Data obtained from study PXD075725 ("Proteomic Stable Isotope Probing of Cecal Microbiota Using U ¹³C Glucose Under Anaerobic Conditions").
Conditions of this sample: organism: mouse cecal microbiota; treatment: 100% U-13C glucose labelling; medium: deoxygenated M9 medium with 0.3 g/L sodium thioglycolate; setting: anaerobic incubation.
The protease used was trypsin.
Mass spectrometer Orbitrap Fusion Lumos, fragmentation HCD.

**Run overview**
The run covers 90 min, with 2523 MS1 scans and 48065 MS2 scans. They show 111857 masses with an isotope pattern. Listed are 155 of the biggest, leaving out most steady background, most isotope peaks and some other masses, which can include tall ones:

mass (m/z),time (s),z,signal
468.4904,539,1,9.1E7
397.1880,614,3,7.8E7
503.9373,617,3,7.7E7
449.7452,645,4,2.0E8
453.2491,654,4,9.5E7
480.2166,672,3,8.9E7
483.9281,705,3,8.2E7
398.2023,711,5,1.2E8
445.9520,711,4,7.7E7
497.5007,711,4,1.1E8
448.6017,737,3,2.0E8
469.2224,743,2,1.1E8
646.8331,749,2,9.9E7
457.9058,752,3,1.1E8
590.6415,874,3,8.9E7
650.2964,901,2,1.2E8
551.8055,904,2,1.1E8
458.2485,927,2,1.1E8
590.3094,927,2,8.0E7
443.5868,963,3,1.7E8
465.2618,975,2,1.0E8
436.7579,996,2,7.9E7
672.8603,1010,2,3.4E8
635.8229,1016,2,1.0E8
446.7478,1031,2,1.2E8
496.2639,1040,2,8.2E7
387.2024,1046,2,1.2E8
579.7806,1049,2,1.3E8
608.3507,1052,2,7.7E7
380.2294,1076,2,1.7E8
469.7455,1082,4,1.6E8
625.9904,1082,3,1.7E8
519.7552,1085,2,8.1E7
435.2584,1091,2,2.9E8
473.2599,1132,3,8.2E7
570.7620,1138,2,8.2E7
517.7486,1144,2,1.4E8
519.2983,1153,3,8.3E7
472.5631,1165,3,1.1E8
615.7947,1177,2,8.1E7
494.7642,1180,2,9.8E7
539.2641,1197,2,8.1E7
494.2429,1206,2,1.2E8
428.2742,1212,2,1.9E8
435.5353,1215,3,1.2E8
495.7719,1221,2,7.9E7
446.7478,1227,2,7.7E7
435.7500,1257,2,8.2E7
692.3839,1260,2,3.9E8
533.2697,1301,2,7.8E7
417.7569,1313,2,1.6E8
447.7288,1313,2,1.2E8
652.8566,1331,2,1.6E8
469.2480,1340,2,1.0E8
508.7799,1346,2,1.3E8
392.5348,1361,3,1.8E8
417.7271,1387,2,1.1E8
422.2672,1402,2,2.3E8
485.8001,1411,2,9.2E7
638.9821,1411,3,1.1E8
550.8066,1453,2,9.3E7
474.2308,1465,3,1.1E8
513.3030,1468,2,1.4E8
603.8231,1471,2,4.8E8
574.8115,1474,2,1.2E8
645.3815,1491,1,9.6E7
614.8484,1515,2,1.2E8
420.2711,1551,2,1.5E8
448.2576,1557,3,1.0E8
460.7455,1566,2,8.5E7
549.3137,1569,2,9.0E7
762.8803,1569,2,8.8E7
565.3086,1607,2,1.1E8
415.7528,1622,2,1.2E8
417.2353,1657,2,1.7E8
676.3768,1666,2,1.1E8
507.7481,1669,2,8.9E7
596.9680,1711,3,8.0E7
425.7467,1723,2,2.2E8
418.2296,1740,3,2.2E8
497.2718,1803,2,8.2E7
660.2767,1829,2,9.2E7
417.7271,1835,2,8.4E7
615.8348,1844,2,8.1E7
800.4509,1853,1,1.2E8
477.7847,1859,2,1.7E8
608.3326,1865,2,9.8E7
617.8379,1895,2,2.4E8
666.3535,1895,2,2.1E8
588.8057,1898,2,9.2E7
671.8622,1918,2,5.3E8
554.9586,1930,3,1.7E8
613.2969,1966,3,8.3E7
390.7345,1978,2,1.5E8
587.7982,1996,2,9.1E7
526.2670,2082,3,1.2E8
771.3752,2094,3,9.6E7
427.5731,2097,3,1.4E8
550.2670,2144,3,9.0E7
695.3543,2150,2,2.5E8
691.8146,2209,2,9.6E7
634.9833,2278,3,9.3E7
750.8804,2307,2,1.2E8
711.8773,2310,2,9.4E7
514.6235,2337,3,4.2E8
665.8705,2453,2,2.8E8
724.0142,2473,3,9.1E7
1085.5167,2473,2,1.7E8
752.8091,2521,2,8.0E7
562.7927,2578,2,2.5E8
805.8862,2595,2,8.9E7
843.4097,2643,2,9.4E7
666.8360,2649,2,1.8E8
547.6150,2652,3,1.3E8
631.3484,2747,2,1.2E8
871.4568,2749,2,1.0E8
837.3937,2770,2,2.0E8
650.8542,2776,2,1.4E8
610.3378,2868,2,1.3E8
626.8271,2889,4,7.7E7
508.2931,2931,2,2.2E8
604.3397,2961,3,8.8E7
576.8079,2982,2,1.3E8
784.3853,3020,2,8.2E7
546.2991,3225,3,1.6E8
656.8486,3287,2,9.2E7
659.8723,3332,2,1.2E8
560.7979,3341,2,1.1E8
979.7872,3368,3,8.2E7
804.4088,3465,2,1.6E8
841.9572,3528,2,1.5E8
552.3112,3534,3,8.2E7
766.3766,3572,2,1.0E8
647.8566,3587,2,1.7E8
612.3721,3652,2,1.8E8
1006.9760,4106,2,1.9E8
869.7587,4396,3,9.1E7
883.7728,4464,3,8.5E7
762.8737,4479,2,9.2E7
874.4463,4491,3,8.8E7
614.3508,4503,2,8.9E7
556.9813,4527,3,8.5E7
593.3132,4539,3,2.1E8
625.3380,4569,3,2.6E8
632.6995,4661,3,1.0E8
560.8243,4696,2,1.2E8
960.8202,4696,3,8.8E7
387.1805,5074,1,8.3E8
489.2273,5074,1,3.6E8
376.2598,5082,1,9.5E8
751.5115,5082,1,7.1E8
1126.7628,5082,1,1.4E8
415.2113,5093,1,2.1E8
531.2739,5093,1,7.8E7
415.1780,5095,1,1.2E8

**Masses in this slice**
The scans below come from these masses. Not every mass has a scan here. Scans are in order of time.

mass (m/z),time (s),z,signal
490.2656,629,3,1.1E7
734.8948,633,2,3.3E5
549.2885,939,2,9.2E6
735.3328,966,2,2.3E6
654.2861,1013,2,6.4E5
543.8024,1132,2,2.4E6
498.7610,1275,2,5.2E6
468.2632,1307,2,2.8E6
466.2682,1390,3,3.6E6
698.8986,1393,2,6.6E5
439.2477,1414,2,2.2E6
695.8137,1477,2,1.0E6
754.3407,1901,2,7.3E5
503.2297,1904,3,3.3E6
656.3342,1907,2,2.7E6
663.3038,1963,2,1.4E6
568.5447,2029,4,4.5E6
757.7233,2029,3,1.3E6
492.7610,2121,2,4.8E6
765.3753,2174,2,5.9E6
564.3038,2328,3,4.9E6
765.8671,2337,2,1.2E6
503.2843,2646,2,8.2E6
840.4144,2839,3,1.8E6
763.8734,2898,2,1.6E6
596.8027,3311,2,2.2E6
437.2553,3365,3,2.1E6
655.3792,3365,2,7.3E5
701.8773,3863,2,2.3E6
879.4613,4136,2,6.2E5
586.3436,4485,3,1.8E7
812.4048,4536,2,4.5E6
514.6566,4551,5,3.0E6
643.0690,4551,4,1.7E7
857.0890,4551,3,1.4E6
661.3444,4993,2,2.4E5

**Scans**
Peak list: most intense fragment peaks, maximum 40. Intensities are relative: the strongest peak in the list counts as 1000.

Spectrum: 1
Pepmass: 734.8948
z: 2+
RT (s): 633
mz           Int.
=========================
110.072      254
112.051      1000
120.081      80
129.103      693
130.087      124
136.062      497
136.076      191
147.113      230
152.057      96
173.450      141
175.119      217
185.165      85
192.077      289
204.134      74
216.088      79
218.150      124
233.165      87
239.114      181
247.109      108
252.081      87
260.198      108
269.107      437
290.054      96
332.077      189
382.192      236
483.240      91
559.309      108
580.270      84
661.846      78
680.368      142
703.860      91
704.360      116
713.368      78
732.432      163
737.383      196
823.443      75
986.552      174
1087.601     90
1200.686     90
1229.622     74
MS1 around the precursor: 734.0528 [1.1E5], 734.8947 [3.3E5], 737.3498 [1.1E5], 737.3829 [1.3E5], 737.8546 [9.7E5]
Peak identities:
y1: 147.113
y2: 260.198
y8: 986.552
y9: 1087.601
y10: 1200.686
b2: 269.107
b3: 382.192
b4: 483.240
b11^2: 661.846
y1-18: 129.103
y1-17: 130.087
immonium H: 110.072
Proposed sequence: MHLTPKEEDKLK
Match confidence: highly likely
Runners-up: nothing close

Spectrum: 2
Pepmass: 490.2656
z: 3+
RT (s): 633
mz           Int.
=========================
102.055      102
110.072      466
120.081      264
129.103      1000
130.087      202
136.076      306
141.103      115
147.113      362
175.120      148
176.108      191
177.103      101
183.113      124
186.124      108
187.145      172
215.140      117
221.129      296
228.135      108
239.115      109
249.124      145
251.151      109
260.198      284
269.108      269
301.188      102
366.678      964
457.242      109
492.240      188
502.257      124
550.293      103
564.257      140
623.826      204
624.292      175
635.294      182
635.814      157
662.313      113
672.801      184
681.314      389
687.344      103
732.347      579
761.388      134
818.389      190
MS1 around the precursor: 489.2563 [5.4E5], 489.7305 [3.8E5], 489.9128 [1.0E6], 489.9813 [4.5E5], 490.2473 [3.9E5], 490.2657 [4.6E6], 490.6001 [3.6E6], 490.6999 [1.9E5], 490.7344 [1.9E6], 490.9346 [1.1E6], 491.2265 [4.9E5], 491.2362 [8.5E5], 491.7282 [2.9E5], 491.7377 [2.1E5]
Same neutral mass as scan 1, at another charge and at about the same time. The peaks in common include that scan's b2, y1 and y2.
Peak identities:
y1: 147.113
y2: 260.198
b2: 269.108
y1-18: 129.103
y1-17: 130.087
immonium E: 102.055
immonium H: 110.072
Proposed sequence: MHLTPKEEDKLK
Match confidence: highly likely
Runners-up: nothing close

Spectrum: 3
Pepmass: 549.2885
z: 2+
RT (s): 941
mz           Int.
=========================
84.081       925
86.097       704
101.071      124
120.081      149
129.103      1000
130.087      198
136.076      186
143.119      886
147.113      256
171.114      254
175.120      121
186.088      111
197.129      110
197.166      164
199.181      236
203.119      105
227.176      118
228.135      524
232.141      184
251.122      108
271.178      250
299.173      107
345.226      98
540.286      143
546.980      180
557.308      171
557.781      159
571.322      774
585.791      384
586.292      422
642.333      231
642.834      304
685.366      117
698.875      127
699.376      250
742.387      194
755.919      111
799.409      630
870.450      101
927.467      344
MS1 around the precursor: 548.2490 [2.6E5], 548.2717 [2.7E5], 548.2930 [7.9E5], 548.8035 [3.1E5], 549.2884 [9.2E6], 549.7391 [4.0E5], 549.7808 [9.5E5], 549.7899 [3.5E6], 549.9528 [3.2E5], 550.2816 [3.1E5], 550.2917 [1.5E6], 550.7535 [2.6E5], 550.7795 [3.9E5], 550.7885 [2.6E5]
Peak identities:
y1: 175.120
y2: 232.141
y3: 345.226
y5: 571.322
y6: 685.366
y7: 742.387
y8: 799.409
y9: 870.450
y10: 927.467
b2: 171.114
b3: 228.135
b4: 299.173
a2: 143.119
a4: 271.178
p-18^2: 540.286
GAG internal: 186.088
immonium L/I: 86.097
Proposed sequence: GLGAGGNPEIGR
Match confidence: almost certain
Runners-up: nothing close

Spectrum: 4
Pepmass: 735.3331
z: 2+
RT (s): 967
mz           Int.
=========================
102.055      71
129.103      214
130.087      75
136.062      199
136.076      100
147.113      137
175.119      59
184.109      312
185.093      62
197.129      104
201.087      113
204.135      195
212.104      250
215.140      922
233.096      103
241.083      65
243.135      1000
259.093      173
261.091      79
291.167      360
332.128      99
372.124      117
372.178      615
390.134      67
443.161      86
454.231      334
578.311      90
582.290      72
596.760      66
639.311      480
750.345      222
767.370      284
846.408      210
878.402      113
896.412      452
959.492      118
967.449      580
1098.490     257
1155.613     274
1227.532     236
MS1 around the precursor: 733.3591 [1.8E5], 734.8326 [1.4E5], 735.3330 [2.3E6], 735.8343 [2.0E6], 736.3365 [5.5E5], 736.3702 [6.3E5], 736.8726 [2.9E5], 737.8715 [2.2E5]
Peak identities:
y1: 147.113
y2: 204.135
y3: 291.167
y4: 454.231
y5: 582.290
y6: 639.311
y7: 767.370
y8: 896.412
y9: 967.449
y10: 1098.490
y11: 1227.532
b2: 243.135
b3: 372.178
y1-18: 129.103
y1-17: 130.087
y7-17: 750.345
y8-18: 878.402
a2: 215.140
AE internal: 201.087
EM-28 internal: 233.096
EE-18 internal: 241.083
EE internal: 259.093
EM internal: 261.091
EMA internal: 332.128
EEM-18 internal: 372.124
EEM internal: 390.134
immonium E: 102.055
immonium Y: 136.076
Proposed sequence: LEEMAEQGQYSGK
Match confidence: almost certain
Runners-up: nothing close

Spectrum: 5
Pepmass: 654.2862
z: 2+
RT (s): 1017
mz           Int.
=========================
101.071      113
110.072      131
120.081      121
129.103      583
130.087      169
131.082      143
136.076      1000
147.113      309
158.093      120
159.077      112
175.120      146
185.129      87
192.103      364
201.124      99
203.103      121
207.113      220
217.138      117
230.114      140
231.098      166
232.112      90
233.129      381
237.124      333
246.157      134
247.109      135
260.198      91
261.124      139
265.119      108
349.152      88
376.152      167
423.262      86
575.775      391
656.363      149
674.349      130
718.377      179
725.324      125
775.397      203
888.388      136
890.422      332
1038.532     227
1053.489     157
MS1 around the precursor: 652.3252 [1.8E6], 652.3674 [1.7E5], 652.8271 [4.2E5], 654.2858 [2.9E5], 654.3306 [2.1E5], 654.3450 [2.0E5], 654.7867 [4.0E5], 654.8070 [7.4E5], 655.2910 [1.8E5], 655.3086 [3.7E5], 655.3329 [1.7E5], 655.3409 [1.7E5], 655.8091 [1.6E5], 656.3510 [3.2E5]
Peak identities:
y1: 175.120
y2: 246.157
y6: 725.324
y7: 888.388
b3: 349.152
y1-17: 158.093
a2: 207.113
immonium Y: 136.076
Proposed sequence: AYNAYNYSDAR
Match confidence: highly likely
Runners-up: nothing close

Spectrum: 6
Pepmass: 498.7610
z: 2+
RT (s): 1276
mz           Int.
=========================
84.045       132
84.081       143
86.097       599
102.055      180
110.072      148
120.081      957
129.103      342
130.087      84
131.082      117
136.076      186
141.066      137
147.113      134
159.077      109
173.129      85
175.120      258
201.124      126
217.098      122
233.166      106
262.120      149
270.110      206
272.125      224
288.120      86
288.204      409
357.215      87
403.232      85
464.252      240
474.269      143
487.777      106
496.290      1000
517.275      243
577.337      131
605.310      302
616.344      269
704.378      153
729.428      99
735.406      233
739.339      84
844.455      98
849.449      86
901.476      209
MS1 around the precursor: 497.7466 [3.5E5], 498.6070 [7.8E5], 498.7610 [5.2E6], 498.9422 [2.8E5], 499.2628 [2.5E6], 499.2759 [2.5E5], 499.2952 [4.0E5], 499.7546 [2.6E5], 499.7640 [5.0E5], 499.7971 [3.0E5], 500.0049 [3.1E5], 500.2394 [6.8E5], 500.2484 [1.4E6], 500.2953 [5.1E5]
Peak identities:
y1: 147.113
y4: 464.252
y5: 577.337
y7: 735.406
y8: 849.449
b2: 262.120
y1-18: 129.103
y1-17: 130.087
immonium K-17: 84.081
immonium L/I: 86.097
immonium F: 120.081
immonium Y: 136.076
Proposed sequence: FNSALGPYK
Match confidence: about even
Runners-up: FNSAIGPYK - about even

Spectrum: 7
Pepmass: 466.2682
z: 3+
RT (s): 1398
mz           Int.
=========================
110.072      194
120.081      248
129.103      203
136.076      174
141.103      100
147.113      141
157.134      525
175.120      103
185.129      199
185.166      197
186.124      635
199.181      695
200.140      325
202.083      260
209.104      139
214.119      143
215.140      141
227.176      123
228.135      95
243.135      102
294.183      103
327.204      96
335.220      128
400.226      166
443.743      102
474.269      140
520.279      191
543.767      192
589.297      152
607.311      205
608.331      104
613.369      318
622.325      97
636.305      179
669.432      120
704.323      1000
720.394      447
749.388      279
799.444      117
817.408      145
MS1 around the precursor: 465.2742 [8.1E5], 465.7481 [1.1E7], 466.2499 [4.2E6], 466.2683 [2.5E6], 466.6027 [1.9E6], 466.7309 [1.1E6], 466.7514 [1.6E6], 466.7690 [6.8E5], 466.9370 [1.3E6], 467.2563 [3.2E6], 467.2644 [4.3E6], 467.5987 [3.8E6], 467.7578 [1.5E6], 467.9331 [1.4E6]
Peak identities:
y1: 175.120
y6^2: 294.183
y8: 799.444
y8^2: 400.226
y9^2: 443.743
b2: 228.135
b3: 327.204
a2: 200.140
Proposed sequence: NLVIASPDVGGAKR
Match confidence: highly likely
Runners-up: nothing close

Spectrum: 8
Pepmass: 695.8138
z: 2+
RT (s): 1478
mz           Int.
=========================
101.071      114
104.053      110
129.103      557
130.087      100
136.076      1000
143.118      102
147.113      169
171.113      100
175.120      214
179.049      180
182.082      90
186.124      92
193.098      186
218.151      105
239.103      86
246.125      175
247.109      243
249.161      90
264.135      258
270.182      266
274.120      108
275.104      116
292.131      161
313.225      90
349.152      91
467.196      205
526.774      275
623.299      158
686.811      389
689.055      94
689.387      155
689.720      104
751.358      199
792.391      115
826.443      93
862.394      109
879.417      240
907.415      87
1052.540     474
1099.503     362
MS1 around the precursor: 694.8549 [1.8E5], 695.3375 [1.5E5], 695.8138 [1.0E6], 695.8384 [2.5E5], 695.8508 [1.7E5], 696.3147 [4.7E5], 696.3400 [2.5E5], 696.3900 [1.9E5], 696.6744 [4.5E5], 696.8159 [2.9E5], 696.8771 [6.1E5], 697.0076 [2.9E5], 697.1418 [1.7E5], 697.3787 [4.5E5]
Peak identities:
y1: 182.082
y2: 239.103
y4: 467.196
y5: 623.299
y6: 751.358
y7: 879.417
y9: 1099.503
b2: 292.131
b3: 349.152
y7-17: 862.394
b2-18: 274.120
b2-17: 275.104
b7-17: 907.415
a1: 101.071
a2: 264.135
p-18^2: 686.811
immonium M: 104.053
immonium Y: 136.076
Proposed sequence: QYGYQQRPMGY
Match confidence: almost certain
Runners-up: nothing close

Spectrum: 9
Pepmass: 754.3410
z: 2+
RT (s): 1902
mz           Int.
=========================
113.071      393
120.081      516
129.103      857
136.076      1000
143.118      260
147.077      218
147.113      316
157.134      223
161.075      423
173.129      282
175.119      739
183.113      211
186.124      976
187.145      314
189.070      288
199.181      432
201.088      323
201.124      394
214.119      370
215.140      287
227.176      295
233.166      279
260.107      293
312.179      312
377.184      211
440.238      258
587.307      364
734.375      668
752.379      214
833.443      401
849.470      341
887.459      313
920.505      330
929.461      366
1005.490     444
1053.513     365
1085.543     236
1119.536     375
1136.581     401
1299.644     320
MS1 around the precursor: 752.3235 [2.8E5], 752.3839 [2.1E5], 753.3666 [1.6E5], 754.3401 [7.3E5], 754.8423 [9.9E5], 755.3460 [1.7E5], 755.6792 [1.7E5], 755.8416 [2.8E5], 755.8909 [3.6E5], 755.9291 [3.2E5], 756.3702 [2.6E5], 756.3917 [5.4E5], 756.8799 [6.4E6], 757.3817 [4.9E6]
Peak identities:
y1: 175.119
y2: 312.179
y3: 440.238
y4: 587.307
y5: 734.375
y6: 833.443
y8: 1005.490
y9: 1119.536
b2: 189.070
b3: 260.107
a2: 161.075
immonium F: 120.081
Proposed sequence: GMAENGDVFFQHR
Match confidence: almost certain
Runners-up: nothing close

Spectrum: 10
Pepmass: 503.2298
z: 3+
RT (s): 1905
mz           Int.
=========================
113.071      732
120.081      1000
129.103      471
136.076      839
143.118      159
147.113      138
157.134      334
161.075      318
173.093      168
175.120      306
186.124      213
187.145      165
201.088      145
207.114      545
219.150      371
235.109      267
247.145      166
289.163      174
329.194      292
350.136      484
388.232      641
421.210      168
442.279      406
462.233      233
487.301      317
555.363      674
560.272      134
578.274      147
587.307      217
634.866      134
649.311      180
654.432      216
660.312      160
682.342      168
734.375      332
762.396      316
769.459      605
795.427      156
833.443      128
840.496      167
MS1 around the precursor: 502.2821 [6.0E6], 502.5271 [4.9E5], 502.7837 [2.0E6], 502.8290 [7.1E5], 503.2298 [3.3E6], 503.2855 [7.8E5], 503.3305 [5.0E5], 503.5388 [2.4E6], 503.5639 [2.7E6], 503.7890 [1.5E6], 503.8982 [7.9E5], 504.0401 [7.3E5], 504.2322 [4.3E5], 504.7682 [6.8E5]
The same neutral mass as scan 9, in a different charge state and at about the same time. Shared peaks include that scan's y1, y4, y5 and y6.
Peak identities:
y1: 175.120
y4: 587.307
y5: 734.375
y6: 833.443
y9^2: 560.272
y11^2: 660.312
a2: 161.075
immonium F: 120.081
Proposed sequence: GMAENGDVFFQHR
Match confidence: almost certain
Runners-up: nothing close

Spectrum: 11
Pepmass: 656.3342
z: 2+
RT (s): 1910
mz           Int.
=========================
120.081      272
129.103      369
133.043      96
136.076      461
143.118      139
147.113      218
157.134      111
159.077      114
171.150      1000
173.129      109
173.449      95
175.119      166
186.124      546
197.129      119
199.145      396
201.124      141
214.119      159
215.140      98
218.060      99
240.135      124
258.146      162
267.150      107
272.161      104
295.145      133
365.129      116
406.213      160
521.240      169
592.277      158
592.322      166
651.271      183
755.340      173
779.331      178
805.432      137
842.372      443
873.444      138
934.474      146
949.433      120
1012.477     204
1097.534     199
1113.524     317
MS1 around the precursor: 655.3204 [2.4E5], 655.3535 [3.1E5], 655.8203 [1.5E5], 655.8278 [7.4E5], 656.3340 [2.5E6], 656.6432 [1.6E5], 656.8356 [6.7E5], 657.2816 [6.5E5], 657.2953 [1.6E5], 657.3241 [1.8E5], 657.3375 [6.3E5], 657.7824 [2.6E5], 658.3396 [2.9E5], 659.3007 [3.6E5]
Peak identities:
y1: 147.113
y3: 406.213
y4: 521.240
y5: 592.277
y6: 755.340
y7: 842.372
y9: 1012.477
y10: 1113.524
b2: 199.145
y1-18: 129.103
y2-17: 258.146
a2: 171.150
TG internal: 159.077
VT-28 internal: 173.129
VT internal: 201.124
TGL internal: 272.161
immonium Y: 136.076
Proposed sequence: VVTGLSYADMQK
Match confidence: almost certain
Runners-up: nothing close

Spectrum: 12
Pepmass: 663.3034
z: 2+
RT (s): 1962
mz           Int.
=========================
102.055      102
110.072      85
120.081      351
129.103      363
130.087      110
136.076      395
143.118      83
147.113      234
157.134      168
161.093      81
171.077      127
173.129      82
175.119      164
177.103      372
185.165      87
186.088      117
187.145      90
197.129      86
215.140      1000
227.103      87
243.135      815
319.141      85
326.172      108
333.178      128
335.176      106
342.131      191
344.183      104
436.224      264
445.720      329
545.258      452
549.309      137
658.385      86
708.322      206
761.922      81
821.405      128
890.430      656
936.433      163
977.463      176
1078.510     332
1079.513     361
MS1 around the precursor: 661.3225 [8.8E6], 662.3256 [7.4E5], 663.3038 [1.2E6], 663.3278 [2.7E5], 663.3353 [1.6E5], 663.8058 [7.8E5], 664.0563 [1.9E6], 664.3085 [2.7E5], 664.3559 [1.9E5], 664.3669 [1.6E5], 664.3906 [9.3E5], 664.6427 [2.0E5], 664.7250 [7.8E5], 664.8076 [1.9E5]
Peak identities:
y1: 147.113
y3: 333.178
y5: 545.258
y6: 708.322
y7: 821.405
y8: 936.433
b3: 319.141
y1-18: 129.103
y1-17: 130.087
a2: 177.103
immonium E: 102.055
immonium F: 120.081
immonium Y: 136.076
Proposed sequence: GFNADLYPDGEK
Match confidence: almost certain
Runners-up: nothing close

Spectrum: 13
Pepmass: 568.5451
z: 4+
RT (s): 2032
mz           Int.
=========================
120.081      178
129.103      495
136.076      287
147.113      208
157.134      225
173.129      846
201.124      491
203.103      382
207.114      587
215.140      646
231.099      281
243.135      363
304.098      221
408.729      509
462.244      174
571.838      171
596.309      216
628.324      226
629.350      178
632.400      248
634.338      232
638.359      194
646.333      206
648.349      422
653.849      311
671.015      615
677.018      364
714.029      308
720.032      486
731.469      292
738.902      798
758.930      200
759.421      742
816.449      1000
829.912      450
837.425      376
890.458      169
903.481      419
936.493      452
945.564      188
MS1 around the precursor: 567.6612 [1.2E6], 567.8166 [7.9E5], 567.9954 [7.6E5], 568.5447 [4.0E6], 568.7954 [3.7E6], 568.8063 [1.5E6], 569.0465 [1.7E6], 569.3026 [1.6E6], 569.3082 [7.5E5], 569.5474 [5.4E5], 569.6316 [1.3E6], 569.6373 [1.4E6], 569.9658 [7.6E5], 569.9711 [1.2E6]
Peak identities:
y10^2: 571.838
y11^2: 629.350
y15^2: 829.912
y16^3: 596.309
y18^3: 677.018
y19^3: 720.032
b2: 243.135
a2: 215.140
Proposed sequence: LEELKGDNDDENTGIAIIRR
Match confidence: highly likely
Runners-up: nothing close
Probable second peptide in the scan: GMDVVIVTTAK [z=2] - y1 147.113, b3 304.098, y6 632.400, y7 731.469, y9 945.564

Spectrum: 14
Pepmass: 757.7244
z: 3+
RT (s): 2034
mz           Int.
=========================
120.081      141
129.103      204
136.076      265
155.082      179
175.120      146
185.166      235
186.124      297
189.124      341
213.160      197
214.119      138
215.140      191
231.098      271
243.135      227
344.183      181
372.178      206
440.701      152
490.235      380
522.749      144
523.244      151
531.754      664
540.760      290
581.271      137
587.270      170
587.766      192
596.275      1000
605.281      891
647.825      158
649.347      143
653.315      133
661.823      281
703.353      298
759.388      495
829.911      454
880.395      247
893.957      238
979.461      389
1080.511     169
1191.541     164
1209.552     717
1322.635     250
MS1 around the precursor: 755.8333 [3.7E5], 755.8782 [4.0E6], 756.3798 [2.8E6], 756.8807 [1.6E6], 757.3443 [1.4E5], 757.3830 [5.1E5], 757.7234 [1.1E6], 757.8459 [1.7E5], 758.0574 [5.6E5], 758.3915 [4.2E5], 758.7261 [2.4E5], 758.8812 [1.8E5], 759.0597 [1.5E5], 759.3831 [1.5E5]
Peak identities:
y1: 175.120
y15^2: 829.911
y16^2: 893.957
b2: 243.135
b3: 372.178
a2: 215.140
a3: 344.183
Proposed sequence: LEELKGDNDDENTGIAIIRR
Match confidence: highly likely
Runners-up: nothing close

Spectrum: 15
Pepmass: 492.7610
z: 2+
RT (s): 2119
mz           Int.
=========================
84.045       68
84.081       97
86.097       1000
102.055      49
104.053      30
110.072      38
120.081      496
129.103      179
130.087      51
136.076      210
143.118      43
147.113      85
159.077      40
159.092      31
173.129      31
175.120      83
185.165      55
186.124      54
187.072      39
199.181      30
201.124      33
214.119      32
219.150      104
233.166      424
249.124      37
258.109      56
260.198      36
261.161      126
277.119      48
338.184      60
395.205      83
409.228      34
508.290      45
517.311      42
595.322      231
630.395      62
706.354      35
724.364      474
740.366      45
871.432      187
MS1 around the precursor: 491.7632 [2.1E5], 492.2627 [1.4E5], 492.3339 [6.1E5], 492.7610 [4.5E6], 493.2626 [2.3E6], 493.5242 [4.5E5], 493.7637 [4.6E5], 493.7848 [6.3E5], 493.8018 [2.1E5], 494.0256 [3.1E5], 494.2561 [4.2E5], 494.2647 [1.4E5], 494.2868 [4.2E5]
Peak identities:
y1: 175.120
y2: 338.184
y3: 395.205
y4: 508.290
y5: 595.322
y6: 724.364
y7: 871.432
b2: 261.161
y6-18: 706.354
a2: 233.166
SL-28 internal: 173.129
SL internal: 201.124
FE-28 internal: 249.124
FE internal: 277.119
immonium E-18: 84.045
immonium L/I: 86.097
immonium E: 102.055
immonium F: 120.081
immonium Y: 136.076
Proposed sequence: IFESLGYR
Match confidence: almost certain
Runners-up: nothing close

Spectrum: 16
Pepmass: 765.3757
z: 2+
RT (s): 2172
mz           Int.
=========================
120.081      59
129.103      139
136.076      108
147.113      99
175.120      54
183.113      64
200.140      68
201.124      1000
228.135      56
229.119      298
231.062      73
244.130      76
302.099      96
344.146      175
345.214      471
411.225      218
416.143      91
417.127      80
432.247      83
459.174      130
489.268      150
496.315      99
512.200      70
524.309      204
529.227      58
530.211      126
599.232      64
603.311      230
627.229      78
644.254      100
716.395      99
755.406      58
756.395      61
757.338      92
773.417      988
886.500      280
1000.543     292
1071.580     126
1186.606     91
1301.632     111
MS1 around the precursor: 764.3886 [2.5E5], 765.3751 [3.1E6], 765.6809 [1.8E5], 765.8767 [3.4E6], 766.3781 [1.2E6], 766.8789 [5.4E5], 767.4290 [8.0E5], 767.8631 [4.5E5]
Peak identities:
y1: 147.113
y3: 345.214
y4: 432.247
y5: 489.268
y6: 603.311
y7: 716.395
y8: 773.417
y9: 886.500
y10: 1000.543
y11: 1071.580
y12: 1186.606
y13: 1301.632
b2: 229.119
b3: 344.146
b4: 459.174
b5: 530.211
b6: 644.254
b7: 757.338
y1-18: 129.103
y8-18: 755.406
y8-17: 756.395
b5-18: 512.200
b6-17: 627.229
a2: 201.124
NI-28 internal: 200.140
NI internal: 228.135
DD internal: 231.062
DDA internal: 302.099
DDAN internal: 416.143
Proposed sequence: DLDDANIGLNGSPTK
Match confidence: almost certain
Runners-up: nothing close

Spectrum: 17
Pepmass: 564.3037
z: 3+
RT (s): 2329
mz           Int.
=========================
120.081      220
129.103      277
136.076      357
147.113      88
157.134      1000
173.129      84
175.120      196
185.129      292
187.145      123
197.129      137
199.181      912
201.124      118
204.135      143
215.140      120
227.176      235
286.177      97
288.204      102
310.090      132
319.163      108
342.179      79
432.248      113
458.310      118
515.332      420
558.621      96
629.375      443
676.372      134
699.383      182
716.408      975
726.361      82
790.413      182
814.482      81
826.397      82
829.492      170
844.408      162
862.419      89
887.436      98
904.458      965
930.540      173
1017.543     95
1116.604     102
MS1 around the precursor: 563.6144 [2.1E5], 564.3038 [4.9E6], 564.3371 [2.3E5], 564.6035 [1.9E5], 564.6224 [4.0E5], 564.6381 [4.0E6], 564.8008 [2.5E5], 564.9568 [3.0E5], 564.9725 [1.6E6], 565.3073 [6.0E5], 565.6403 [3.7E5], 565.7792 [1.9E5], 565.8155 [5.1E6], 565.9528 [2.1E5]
Peak identities:
y1: 175.120
y2: 288.204
y4: 458.310
y5: 515.332
y6: 629.375
y7: 716.408
y8: 829.492
b2: 185.129
b3: 286.177
y7-17: 699.383
a2: 157.134
LS-28 internal: 173.129
IT-28 internal: 187.145
IT-18 internal: 197.129
LI-28 internal: 199.181
LS internal: 201.124
IT internal: 215.140
LI internal: 227.176
NGGL internal: 342.179
Proposed sequence: AITATTGENLSNGGLIR via the M+3 peak
Match confidence: about even
Runners-up: AITATTGEN[Deamidated]LSNGGLIR via the M+2 peak - less likely

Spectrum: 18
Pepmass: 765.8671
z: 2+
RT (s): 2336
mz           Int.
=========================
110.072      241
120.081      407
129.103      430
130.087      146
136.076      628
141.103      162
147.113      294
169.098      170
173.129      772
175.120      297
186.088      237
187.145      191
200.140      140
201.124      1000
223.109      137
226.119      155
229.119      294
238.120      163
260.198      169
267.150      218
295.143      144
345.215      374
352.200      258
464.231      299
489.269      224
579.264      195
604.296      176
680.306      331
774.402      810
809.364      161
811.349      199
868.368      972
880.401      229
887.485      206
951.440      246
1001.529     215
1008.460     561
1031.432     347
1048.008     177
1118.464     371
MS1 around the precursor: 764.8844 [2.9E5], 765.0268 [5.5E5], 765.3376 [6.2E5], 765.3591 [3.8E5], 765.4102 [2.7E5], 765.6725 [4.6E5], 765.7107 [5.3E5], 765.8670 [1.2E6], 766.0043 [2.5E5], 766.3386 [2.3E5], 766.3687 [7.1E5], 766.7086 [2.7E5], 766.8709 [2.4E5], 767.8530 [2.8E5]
Against scan 16, this peptide measures about 0.98 Da heavier. Recurring here: that scan's b2, y1, y3 and y5. Moved by the same mass: that scan's y6 to 604.296, y8 to 774.402, y9 to 887.485, y10 to 1001.529.
Peak identities:
y1: 147.113
y3: 345.215
y5: 489.269
y6: 604.296
y8: 774.402
y9: 887.485
y10: 1001.529
b2: 229.119
y1-18: 129.103
y1-17: 130.087
a2: 201.124
Proposed sequence: DLDDANIGLN[Deamidated]GSPTK
Match confidence: almost certain
Runners-up: nothing close

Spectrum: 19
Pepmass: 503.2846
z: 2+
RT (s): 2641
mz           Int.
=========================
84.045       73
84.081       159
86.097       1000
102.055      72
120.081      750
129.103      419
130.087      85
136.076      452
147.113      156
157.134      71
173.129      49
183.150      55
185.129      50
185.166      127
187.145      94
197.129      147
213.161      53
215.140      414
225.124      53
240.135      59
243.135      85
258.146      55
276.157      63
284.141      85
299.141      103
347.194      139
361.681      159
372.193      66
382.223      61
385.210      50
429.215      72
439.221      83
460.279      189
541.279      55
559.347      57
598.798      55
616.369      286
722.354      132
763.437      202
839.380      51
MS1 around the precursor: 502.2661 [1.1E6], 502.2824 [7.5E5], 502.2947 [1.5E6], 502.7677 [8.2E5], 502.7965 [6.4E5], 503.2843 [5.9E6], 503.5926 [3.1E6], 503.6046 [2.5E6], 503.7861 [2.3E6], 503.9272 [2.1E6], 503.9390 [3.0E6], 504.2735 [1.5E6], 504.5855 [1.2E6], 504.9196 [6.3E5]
Peak identities:
y1: 147.113
y2: 276.157
y3: 347.194
y4: 460.279
y5: 559.347
y6: 616.369
y7: 763.437
y7^2: 382.223
b2: 243.135
y1-18: 129.103
y1-17: 130.087
y2-18: 258.146
b2-18: 225.124
b3-18: 372.193
b4-18: 429.215
a1: 102.055
a2: 215.140
IA-28 internal: 157.134
IA internal: 185.129
VI-28 internal: 185.166
VI internal: 213.161
immonium E-18: 84.045
immonium K-17: 84.081
immonium L/I: 86.097
immonium F: 120.081
Proposed sequence: ELFGVIAEK
Match confidence: almost certain
Runners-up: nothing close

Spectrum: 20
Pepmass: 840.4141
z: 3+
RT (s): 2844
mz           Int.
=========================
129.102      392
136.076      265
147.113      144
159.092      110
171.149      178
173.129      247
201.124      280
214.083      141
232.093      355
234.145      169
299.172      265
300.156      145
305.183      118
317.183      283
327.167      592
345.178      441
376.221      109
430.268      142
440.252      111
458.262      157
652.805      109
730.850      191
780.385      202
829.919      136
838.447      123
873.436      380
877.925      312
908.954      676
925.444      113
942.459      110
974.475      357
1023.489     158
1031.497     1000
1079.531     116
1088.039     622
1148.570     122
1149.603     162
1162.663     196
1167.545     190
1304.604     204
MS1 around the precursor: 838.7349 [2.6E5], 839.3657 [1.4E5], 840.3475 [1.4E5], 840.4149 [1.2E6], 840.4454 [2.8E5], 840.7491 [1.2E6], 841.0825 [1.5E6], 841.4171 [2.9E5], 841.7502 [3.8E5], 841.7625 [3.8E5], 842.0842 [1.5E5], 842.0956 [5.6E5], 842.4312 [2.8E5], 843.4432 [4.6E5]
Peak identities:
y1: 147.113
y2: 234.145
y3: 305.183
y4: 376.221
y6^2: 327.167
y20^2: 974.475
y21^2: 1031.497
y22^2: 1088.039
b3: 232.093
b4: 345.178
b5: 458.262
y1-18: 129.102
y22-17^2: 1079.531
b3-18: 214.083
b5-18: 440.252
b20-17^2: 925.444
a4: 317.183
a5: 430.268
SI-28 internal: 173.129
SI internal: 201.124
immonium Y: 136.076
Proposed sequence: SGSIINM[Oxidation]ASVVGVHGNAGQANYAASK
Match confidence: highly likely
Runners-up: nothing close

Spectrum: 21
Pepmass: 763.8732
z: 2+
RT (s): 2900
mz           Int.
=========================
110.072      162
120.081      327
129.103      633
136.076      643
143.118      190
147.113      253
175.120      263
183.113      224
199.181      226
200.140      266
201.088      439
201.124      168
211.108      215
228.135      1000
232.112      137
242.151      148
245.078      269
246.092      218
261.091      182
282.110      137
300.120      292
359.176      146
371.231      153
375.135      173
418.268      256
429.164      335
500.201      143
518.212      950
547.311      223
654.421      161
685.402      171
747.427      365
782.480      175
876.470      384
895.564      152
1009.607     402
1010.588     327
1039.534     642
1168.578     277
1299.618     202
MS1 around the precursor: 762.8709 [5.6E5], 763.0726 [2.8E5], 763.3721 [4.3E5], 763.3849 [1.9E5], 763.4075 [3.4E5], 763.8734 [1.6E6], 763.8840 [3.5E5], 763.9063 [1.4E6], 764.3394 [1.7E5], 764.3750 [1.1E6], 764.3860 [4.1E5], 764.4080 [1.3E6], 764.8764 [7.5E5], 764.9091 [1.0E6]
Peak identities:
y1: 147.113
y4: 418.268
y5: 547.311
y7: 747.427
y8: 876.470
y9: 1039.534
y10: 1168.578
y11: 1299.618
b2: 228.135
b3: 359.176
y1-18: 129.103
b2-17: 211.108
a2: 200.140
SL-18 internal: 183.113
SL internal: 201.124
NM internal: 246.092
ME internal: 261.091
NME internal: 375.135
immonium Y: 136.076
Proposed sequence: INMEYESLEGTIK
Match confidence: almost certain
Runners-up: nothing close

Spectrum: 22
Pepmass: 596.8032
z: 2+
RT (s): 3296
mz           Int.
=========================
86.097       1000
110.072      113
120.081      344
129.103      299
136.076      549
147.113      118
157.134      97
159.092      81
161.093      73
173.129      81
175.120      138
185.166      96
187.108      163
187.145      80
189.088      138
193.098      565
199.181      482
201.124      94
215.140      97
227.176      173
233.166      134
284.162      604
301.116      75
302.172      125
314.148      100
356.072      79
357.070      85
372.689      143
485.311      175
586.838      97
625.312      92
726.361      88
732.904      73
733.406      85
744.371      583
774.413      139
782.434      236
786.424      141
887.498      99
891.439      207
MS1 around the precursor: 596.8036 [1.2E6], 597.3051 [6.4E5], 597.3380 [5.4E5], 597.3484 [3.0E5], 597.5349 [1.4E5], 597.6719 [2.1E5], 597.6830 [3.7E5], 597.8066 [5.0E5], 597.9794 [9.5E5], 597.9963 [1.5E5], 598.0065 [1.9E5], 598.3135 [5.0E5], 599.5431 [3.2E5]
Peak identities:
y3: 314.148
y7: 744.371
y7^2: 372.689
y8: 891.439
b2: 189.088
b3: 302.172
y7-18: 726.361
b3-18: 284.162
a2: 161.093
TI-28 internal: 187.145
TI internal: 215.140
PSFVGH internal: 625.312
immonium L/I: 86.097
immonium H: 110.072
immonium F: 120.081
Proposed sequence: STIFPSFVGHT
Match confidence: more likely than not
Runners-up: nothing close

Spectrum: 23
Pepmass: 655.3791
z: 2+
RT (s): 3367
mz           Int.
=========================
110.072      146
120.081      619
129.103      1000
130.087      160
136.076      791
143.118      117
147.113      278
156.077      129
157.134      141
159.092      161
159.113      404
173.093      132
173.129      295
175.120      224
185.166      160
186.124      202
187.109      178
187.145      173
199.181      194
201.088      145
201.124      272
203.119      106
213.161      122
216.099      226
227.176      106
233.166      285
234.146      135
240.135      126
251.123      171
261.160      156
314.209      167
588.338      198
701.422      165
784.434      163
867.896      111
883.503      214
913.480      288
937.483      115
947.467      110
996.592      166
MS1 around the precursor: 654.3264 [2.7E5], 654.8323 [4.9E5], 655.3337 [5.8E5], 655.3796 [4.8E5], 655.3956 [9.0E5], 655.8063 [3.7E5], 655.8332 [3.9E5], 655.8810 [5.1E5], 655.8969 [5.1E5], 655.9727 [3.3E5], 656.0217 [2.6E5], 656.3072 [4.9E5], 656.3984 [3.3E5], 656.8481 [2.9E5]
Peak identities:
y1: 147.113
y2: 234.146
b2: 186.124
y1-18: 129.103
y1-17: 130.087
immonium F: 120.081
Proposed sequence: GKEFFQIILSK
Match confidence: highly likely
Runners-up: nothing close

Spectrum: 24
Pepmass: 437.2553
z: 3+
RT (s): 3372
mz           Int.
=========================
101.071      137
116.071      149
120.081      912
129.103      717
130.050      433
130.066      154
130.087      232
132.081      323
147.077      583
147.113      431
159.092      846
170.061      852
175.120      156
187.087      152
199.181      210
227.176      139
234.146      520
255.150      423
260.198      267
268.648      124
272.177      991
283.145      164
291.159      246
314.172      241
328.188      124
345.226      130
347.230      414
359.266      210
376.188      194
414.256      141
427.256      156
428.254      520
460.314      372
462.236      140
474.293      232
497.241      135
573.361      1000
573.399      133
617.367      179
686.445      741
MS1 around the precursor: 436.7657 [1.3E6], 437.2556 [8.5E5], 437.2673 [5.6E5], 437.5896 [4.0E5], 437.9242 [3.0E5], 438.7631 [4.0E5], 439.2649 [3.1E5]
Peak identities:
y1: 147.113
y2: 234.146
y3: 347.230
y4: 460.314
y5: 573.399
b4: 462.236
y1-18: 129.103
y1-17: 130.087
immonium Q: 101.071
immonium F: 120.081
Proposed sequence: GKEFFQIILSK
Match confidence: almost certain
Runners-up: nothing close
Probable second peptide in the scan: WIVDVLK [z=2] - y2 260.198, y3 359.266, y4 474.293, y5 573.361, y6 686.445

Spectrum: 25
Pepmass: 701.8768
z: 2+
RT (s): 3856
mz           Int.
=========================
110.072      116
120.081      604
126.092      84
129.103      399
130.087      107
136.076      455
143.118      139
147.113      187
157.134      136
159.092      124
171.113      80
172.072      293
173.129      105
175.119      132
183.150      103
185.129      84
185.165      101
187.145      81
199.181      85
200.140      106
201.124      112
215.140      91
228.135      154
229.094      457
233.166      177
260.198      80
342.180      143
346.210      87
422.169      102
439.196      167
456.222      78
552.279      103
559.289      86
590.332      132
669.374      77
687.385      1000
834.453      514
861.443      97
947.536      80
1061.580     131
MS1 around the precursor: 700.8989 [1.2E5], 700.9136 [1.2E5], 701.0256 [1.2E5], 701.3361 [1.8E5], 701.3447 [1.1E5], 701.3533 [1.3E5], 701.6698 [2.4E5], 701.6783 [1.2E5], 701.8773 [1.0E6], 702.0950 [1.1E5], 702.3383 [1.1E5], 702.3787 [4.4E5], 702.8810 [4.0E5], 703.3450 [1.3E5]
Peak identities:
y1: 147.113
y3: 346.210
y5: 590.332
y6: 687.385
y7: 834.453
y8: 947.536
y9: 1061.580
b2: 172.072
b3: 229.094
b4: 342.180
b5: 456.222
y1-18: 129.103
y1-17: 130.087
b5-17: 439.196
b6-17: 552.279
GL-28 internal: 143.118
GL internal: 171.113
LN-28 internal: 200.140
LN internal: 228.135
immonium F: 120.081
Proposed sequence: NGGLNIFPPFAQK
Match confidence: almost certain
Runners-up: nothing close

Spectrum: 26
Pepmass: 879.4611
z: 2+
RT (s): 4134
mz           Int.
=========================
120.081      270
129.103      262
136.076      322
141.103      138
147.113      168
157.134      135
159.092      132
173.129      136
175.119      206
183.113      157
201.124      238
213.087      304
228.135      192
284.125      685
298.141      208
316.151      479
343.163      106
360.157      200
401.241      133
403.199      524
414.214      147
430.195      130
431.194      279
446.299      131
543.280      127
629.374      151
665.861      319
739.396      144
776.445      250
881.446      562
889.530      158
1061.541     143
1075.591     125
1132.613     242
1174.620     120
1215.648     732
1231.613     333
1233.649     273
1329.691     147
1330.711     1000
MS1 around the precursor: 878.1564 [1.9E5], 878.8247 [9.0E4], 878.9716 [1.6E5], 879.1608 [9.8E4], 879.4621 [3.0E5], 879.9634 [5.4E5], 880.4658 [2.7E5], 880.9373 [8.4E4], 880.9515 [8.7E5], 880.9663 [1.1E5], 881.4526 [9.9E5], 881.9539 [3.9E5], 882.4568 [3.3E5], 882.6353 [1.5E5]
Peak identities:
y1: 147.113
y4: 446.299
y11: 1215.648
y12: 1329.691
b2: 201.124
b3: 316.151
b5: 543.280
y1-18: 129.103
b2-18: 183.113
b3-18: 298.141
a2: 173.129
DLN internal: 343.163
SDLN internal: 430.195
Proposed sequence: LSDLNPDDIESISVLK
Match confidence: highly likely
Runners-up: nothing close

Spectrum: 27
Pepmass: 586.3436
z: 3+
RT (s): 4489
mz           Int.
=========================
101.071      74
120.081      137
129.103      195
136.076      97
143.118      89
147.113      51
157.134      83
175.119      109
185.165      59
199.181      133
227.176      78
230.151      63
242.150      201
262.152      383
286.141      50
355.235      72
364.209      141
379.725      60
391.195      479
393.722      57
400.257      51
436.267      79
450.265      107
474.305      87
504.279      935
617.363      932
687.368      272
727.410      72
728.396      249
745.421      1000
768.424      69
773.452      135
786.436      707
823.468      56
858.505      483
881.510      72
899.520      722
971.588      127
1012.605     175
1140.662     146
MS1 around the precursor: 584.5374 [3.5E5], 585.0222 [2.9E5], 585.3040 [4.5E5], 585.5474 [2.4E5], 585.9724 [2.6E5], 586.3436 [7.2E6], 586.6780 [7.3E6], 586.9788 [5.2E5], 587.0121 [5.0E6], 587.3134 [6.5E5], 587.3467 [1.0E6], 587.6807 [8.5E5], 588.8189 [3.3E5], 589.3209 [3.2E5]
Peak identities:
y1: 175.119
y2: 262.152
y3: 391.195
y4: 504.279
y5: 617.363
y6: 745.421
y7: 858.505
y8: 971.588
b2: 230.151
b4: 400.257
b7: 687.368
b8: 786.436
b8^2: 393.722
b9: 899.520
b9^2: 450.265
b10: 1012.605
b11: 1140.662
y6-18: 727.410
y6-17: 728.396
y6-18^2: 364.209
b5-18^2: 242.150
b8-18: 768.424
b9-18: 881.510
LL-28 internal: 199.181
LL internal: 227.176
GEV internal: 286.141
LLQ internal: 355.235
immonium Q: 101.071
Proposed sequence: TKGITGEVLLQLLESR
Match confidence: almost certain
Runners-up: nothing close

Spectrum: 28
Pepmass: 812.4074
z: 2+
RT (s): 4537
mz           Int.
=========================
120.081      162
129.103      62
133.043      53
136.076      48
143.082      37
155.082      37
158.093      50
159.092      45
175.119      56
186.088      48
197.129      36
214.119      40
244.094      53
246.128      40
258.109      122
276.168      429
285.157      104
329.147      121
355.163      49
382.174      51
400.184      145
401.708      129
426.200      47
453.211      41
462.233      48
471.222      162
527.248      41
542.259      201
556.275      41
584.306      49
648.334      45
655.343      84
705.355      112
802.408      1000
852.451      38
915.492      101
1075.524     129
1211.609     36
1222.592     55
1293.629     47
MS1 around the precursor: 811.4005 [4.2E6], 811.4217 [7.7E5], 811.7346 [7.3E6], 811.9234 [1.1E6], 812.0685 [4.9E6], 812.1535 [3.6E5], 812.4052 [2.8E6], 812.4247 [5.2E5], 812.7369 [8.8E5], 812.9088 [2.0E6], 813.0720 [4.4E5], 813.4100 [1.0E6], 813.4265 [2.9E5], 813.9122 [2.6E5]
Peak identities:
y8: 852.451
y11: 1211.609
b2: 186.088
b3: 285.157
y1-18: 129.103
a2: 158.093
Proposed sequence: NAVQDMLSSTISVMK
Match confidence: highly likely
Runners-up: nothing close

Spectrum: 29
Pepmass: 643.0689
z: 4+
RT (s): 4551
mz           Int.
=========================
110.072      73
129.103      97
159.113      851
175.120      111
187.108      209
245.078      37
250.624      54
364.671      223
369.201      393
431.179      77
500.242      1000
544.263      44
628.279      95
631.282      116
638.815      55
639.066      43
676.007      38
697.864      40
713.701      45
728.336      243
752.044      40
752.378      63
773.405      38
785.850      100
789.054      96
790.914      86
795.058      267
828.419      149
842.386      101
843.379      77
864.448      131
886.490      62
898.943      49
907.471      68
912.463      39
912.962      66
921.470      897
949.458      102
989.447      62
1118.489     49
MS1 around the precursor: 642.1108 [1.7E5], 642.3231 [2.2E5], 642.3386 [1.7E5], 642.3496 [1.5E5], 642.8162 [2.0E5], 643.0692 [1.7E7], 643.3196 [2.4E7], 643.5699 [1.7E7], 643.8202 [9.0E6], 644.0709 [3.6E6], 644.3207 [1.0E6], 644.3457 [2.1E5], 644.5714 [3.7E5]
Peak identities:
y1: 175.120
y3: 369.201
y4: 500.242
y4^2: 250.624
y5: 631.282
y6: 728.336
y6^2: 364.671
y7: 842.386
y8: 989.447
y9: 1118.489
y10^2: 628.279
y13^2: 785.850
y15^2: 898.943
y16^2: 949.458
y17^3: 676.007
y18^3: 713.701
y20^3: 795.058
b2: 187.108
b4: 431.179
b5: 544.263
b7: 773.405
b8: 886.490
b14^2: 790.914
b15^2: 864.448
b16^2: 921.470
b16-18^2: 912.463
b16-17^2: 912.962
a2: 159.113
p-17^4: 638.815
DE internal: 245.078
immonium H: 110.072
p-17^4 13C: 639.066
Proposed sequence: SVDEIKTLIDSLHEFNPMMGHR
Match confidence: almost certain
Runners-up: nothing close

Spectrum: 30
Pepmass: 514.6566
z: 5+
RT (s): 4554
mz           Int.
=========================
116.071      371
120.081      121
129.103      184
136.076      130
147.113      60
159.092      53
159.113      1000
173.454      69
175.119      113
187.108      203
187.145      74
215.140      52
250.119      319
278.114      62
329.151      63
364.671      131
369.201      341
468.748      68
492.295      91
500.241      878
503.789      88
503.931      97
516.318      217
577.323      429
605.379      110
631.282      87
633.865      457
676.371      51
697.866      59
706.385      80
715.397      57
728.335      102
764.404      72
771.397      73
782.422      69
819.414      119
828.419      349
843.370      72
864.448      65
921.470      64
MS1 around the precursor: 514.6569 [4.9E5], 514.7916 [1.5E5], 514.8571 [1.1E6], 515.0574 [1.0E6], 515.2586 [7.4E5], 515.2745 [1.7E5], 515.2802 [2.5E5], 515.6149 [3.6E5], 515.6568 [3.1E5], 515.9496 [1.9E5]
The same neutral mass as scan 29, at another charge and at about the same time. Shared peaks include scan 29's b15^2, b16^2, y1, y3, y4, y5, y6 and y6^2.
Peak identities:
y1: 175.119
y3: 369.201
y4: 500.241
y5: 631.282
y6: 728.335
y6^2: 364.671
b2: 187.108
b15^2: 864.448
b16^2: 921.470
a2: 159.113
TL-28 internal: 187.145
TL internal: 215.140
immonium F: 120.081
Proposed sequence: SVDEIKTLIDSLHEFNPMMGHR
Match confidence: highly likely
Runners-up: nothing close

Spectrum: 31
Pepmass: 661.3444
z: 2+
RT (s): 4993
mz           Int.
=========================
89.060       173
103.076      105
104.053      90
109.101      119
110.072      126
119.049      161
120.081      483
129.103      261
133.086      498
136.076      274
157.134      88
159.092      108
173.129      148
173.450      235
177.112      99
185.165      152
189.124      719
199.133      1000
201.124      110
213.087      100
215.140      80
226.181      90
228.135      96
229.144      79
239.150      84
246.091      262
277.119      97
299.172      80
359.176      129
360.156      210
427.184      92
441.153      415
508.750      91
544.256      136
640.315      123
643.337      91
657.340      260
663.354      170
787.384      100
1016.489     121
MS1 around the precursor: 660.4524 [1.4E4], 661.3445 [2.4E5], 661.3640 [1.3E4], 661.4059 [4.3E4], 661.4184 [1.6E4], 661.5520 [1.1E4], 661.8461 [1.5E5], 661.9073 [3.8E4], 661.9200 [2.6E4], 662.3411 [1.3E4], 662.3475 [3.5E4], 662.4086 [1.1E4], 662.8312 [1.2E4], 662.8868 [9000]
Peak identities:
y2: 189.124
b2: 246.091
b3: 359.176
b5: 544.256
b6: 657.340
b6-17: 640.315
b7-17: 787.384
b9-18: 1016.489
LGQ internal: 299.172
immonium M: 104.053
immonium F: 120.081
Proposed sequence: MNLGQIFETVLG
Match confidence: highly likely
Runners-up: nothing close

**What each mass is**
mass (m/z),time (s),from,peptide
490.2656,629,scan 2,MHLTPKEEDKLK
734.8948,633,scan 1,MHLTPKEEDKLK
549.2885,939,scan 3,GLGAGGNPEIGR
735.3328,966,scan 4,LEEMAEQGQYSGK
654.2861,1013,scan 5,AYNAYNYSDAR
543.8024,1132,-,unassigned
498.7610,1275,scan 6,FNSALGPYK (I or L uncertain)
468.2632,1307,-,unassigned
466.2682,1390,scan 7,NLVIASPDVGGAKR
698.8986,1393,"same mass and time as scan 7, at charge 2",NLVIASPDVGGAKR
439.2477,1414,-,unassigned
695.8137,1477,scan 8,QYGYQQRPMGY
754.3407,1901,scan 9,GMAENGDVFFQHR
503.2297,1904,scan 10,GMAENGDVFFQHR
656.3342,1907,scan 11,VVTGLSYADMQK
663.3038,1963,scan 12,GFNADLYPDGEK
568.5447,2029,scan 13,LEELKGDNDDENTGIAIIRR
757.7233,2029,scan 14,LEELKGDNDDENTGIAIIRR
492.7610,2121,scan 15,IFESLGYR
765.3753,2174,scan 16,DLDDANIGLNGSPTK
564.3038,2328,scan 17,AITATTGENLSNGGLIR via the M+3 peak (uncertain)
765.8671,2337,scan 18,DLDDANIGLN[Deamidated]GSPTK
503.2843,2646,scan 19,ELFGVIAEK
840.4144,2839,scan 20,SGSIINM[Oxidation]ASVVGVHGNAGQANYAASK
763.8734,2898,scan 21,INMEYESLEGTIK
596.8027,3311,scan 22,STIFPSFVGHT (uncertain)
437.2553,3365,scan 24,GKEFFQIILSK
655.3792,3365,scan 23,GKEFFQIILSK
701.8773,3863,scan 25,NGGLNIFPPFAQK
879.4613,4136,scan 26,LSDLNPDDIESISVLK
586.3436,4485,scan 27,TKGITGEVLLQLLESR
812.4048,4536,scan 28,NAVQDMLSSTISVMK
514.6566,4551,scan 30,SVDEIKTLIDSLHEFNPMMGHR
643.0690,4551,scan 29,SVDEIKTLIDSLHEFNPMMGHR
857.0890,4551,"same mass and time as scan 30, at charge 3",SVDEIKTLIDSLHEFNPMMGHR
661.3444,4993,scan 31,MNLGQIFETVLG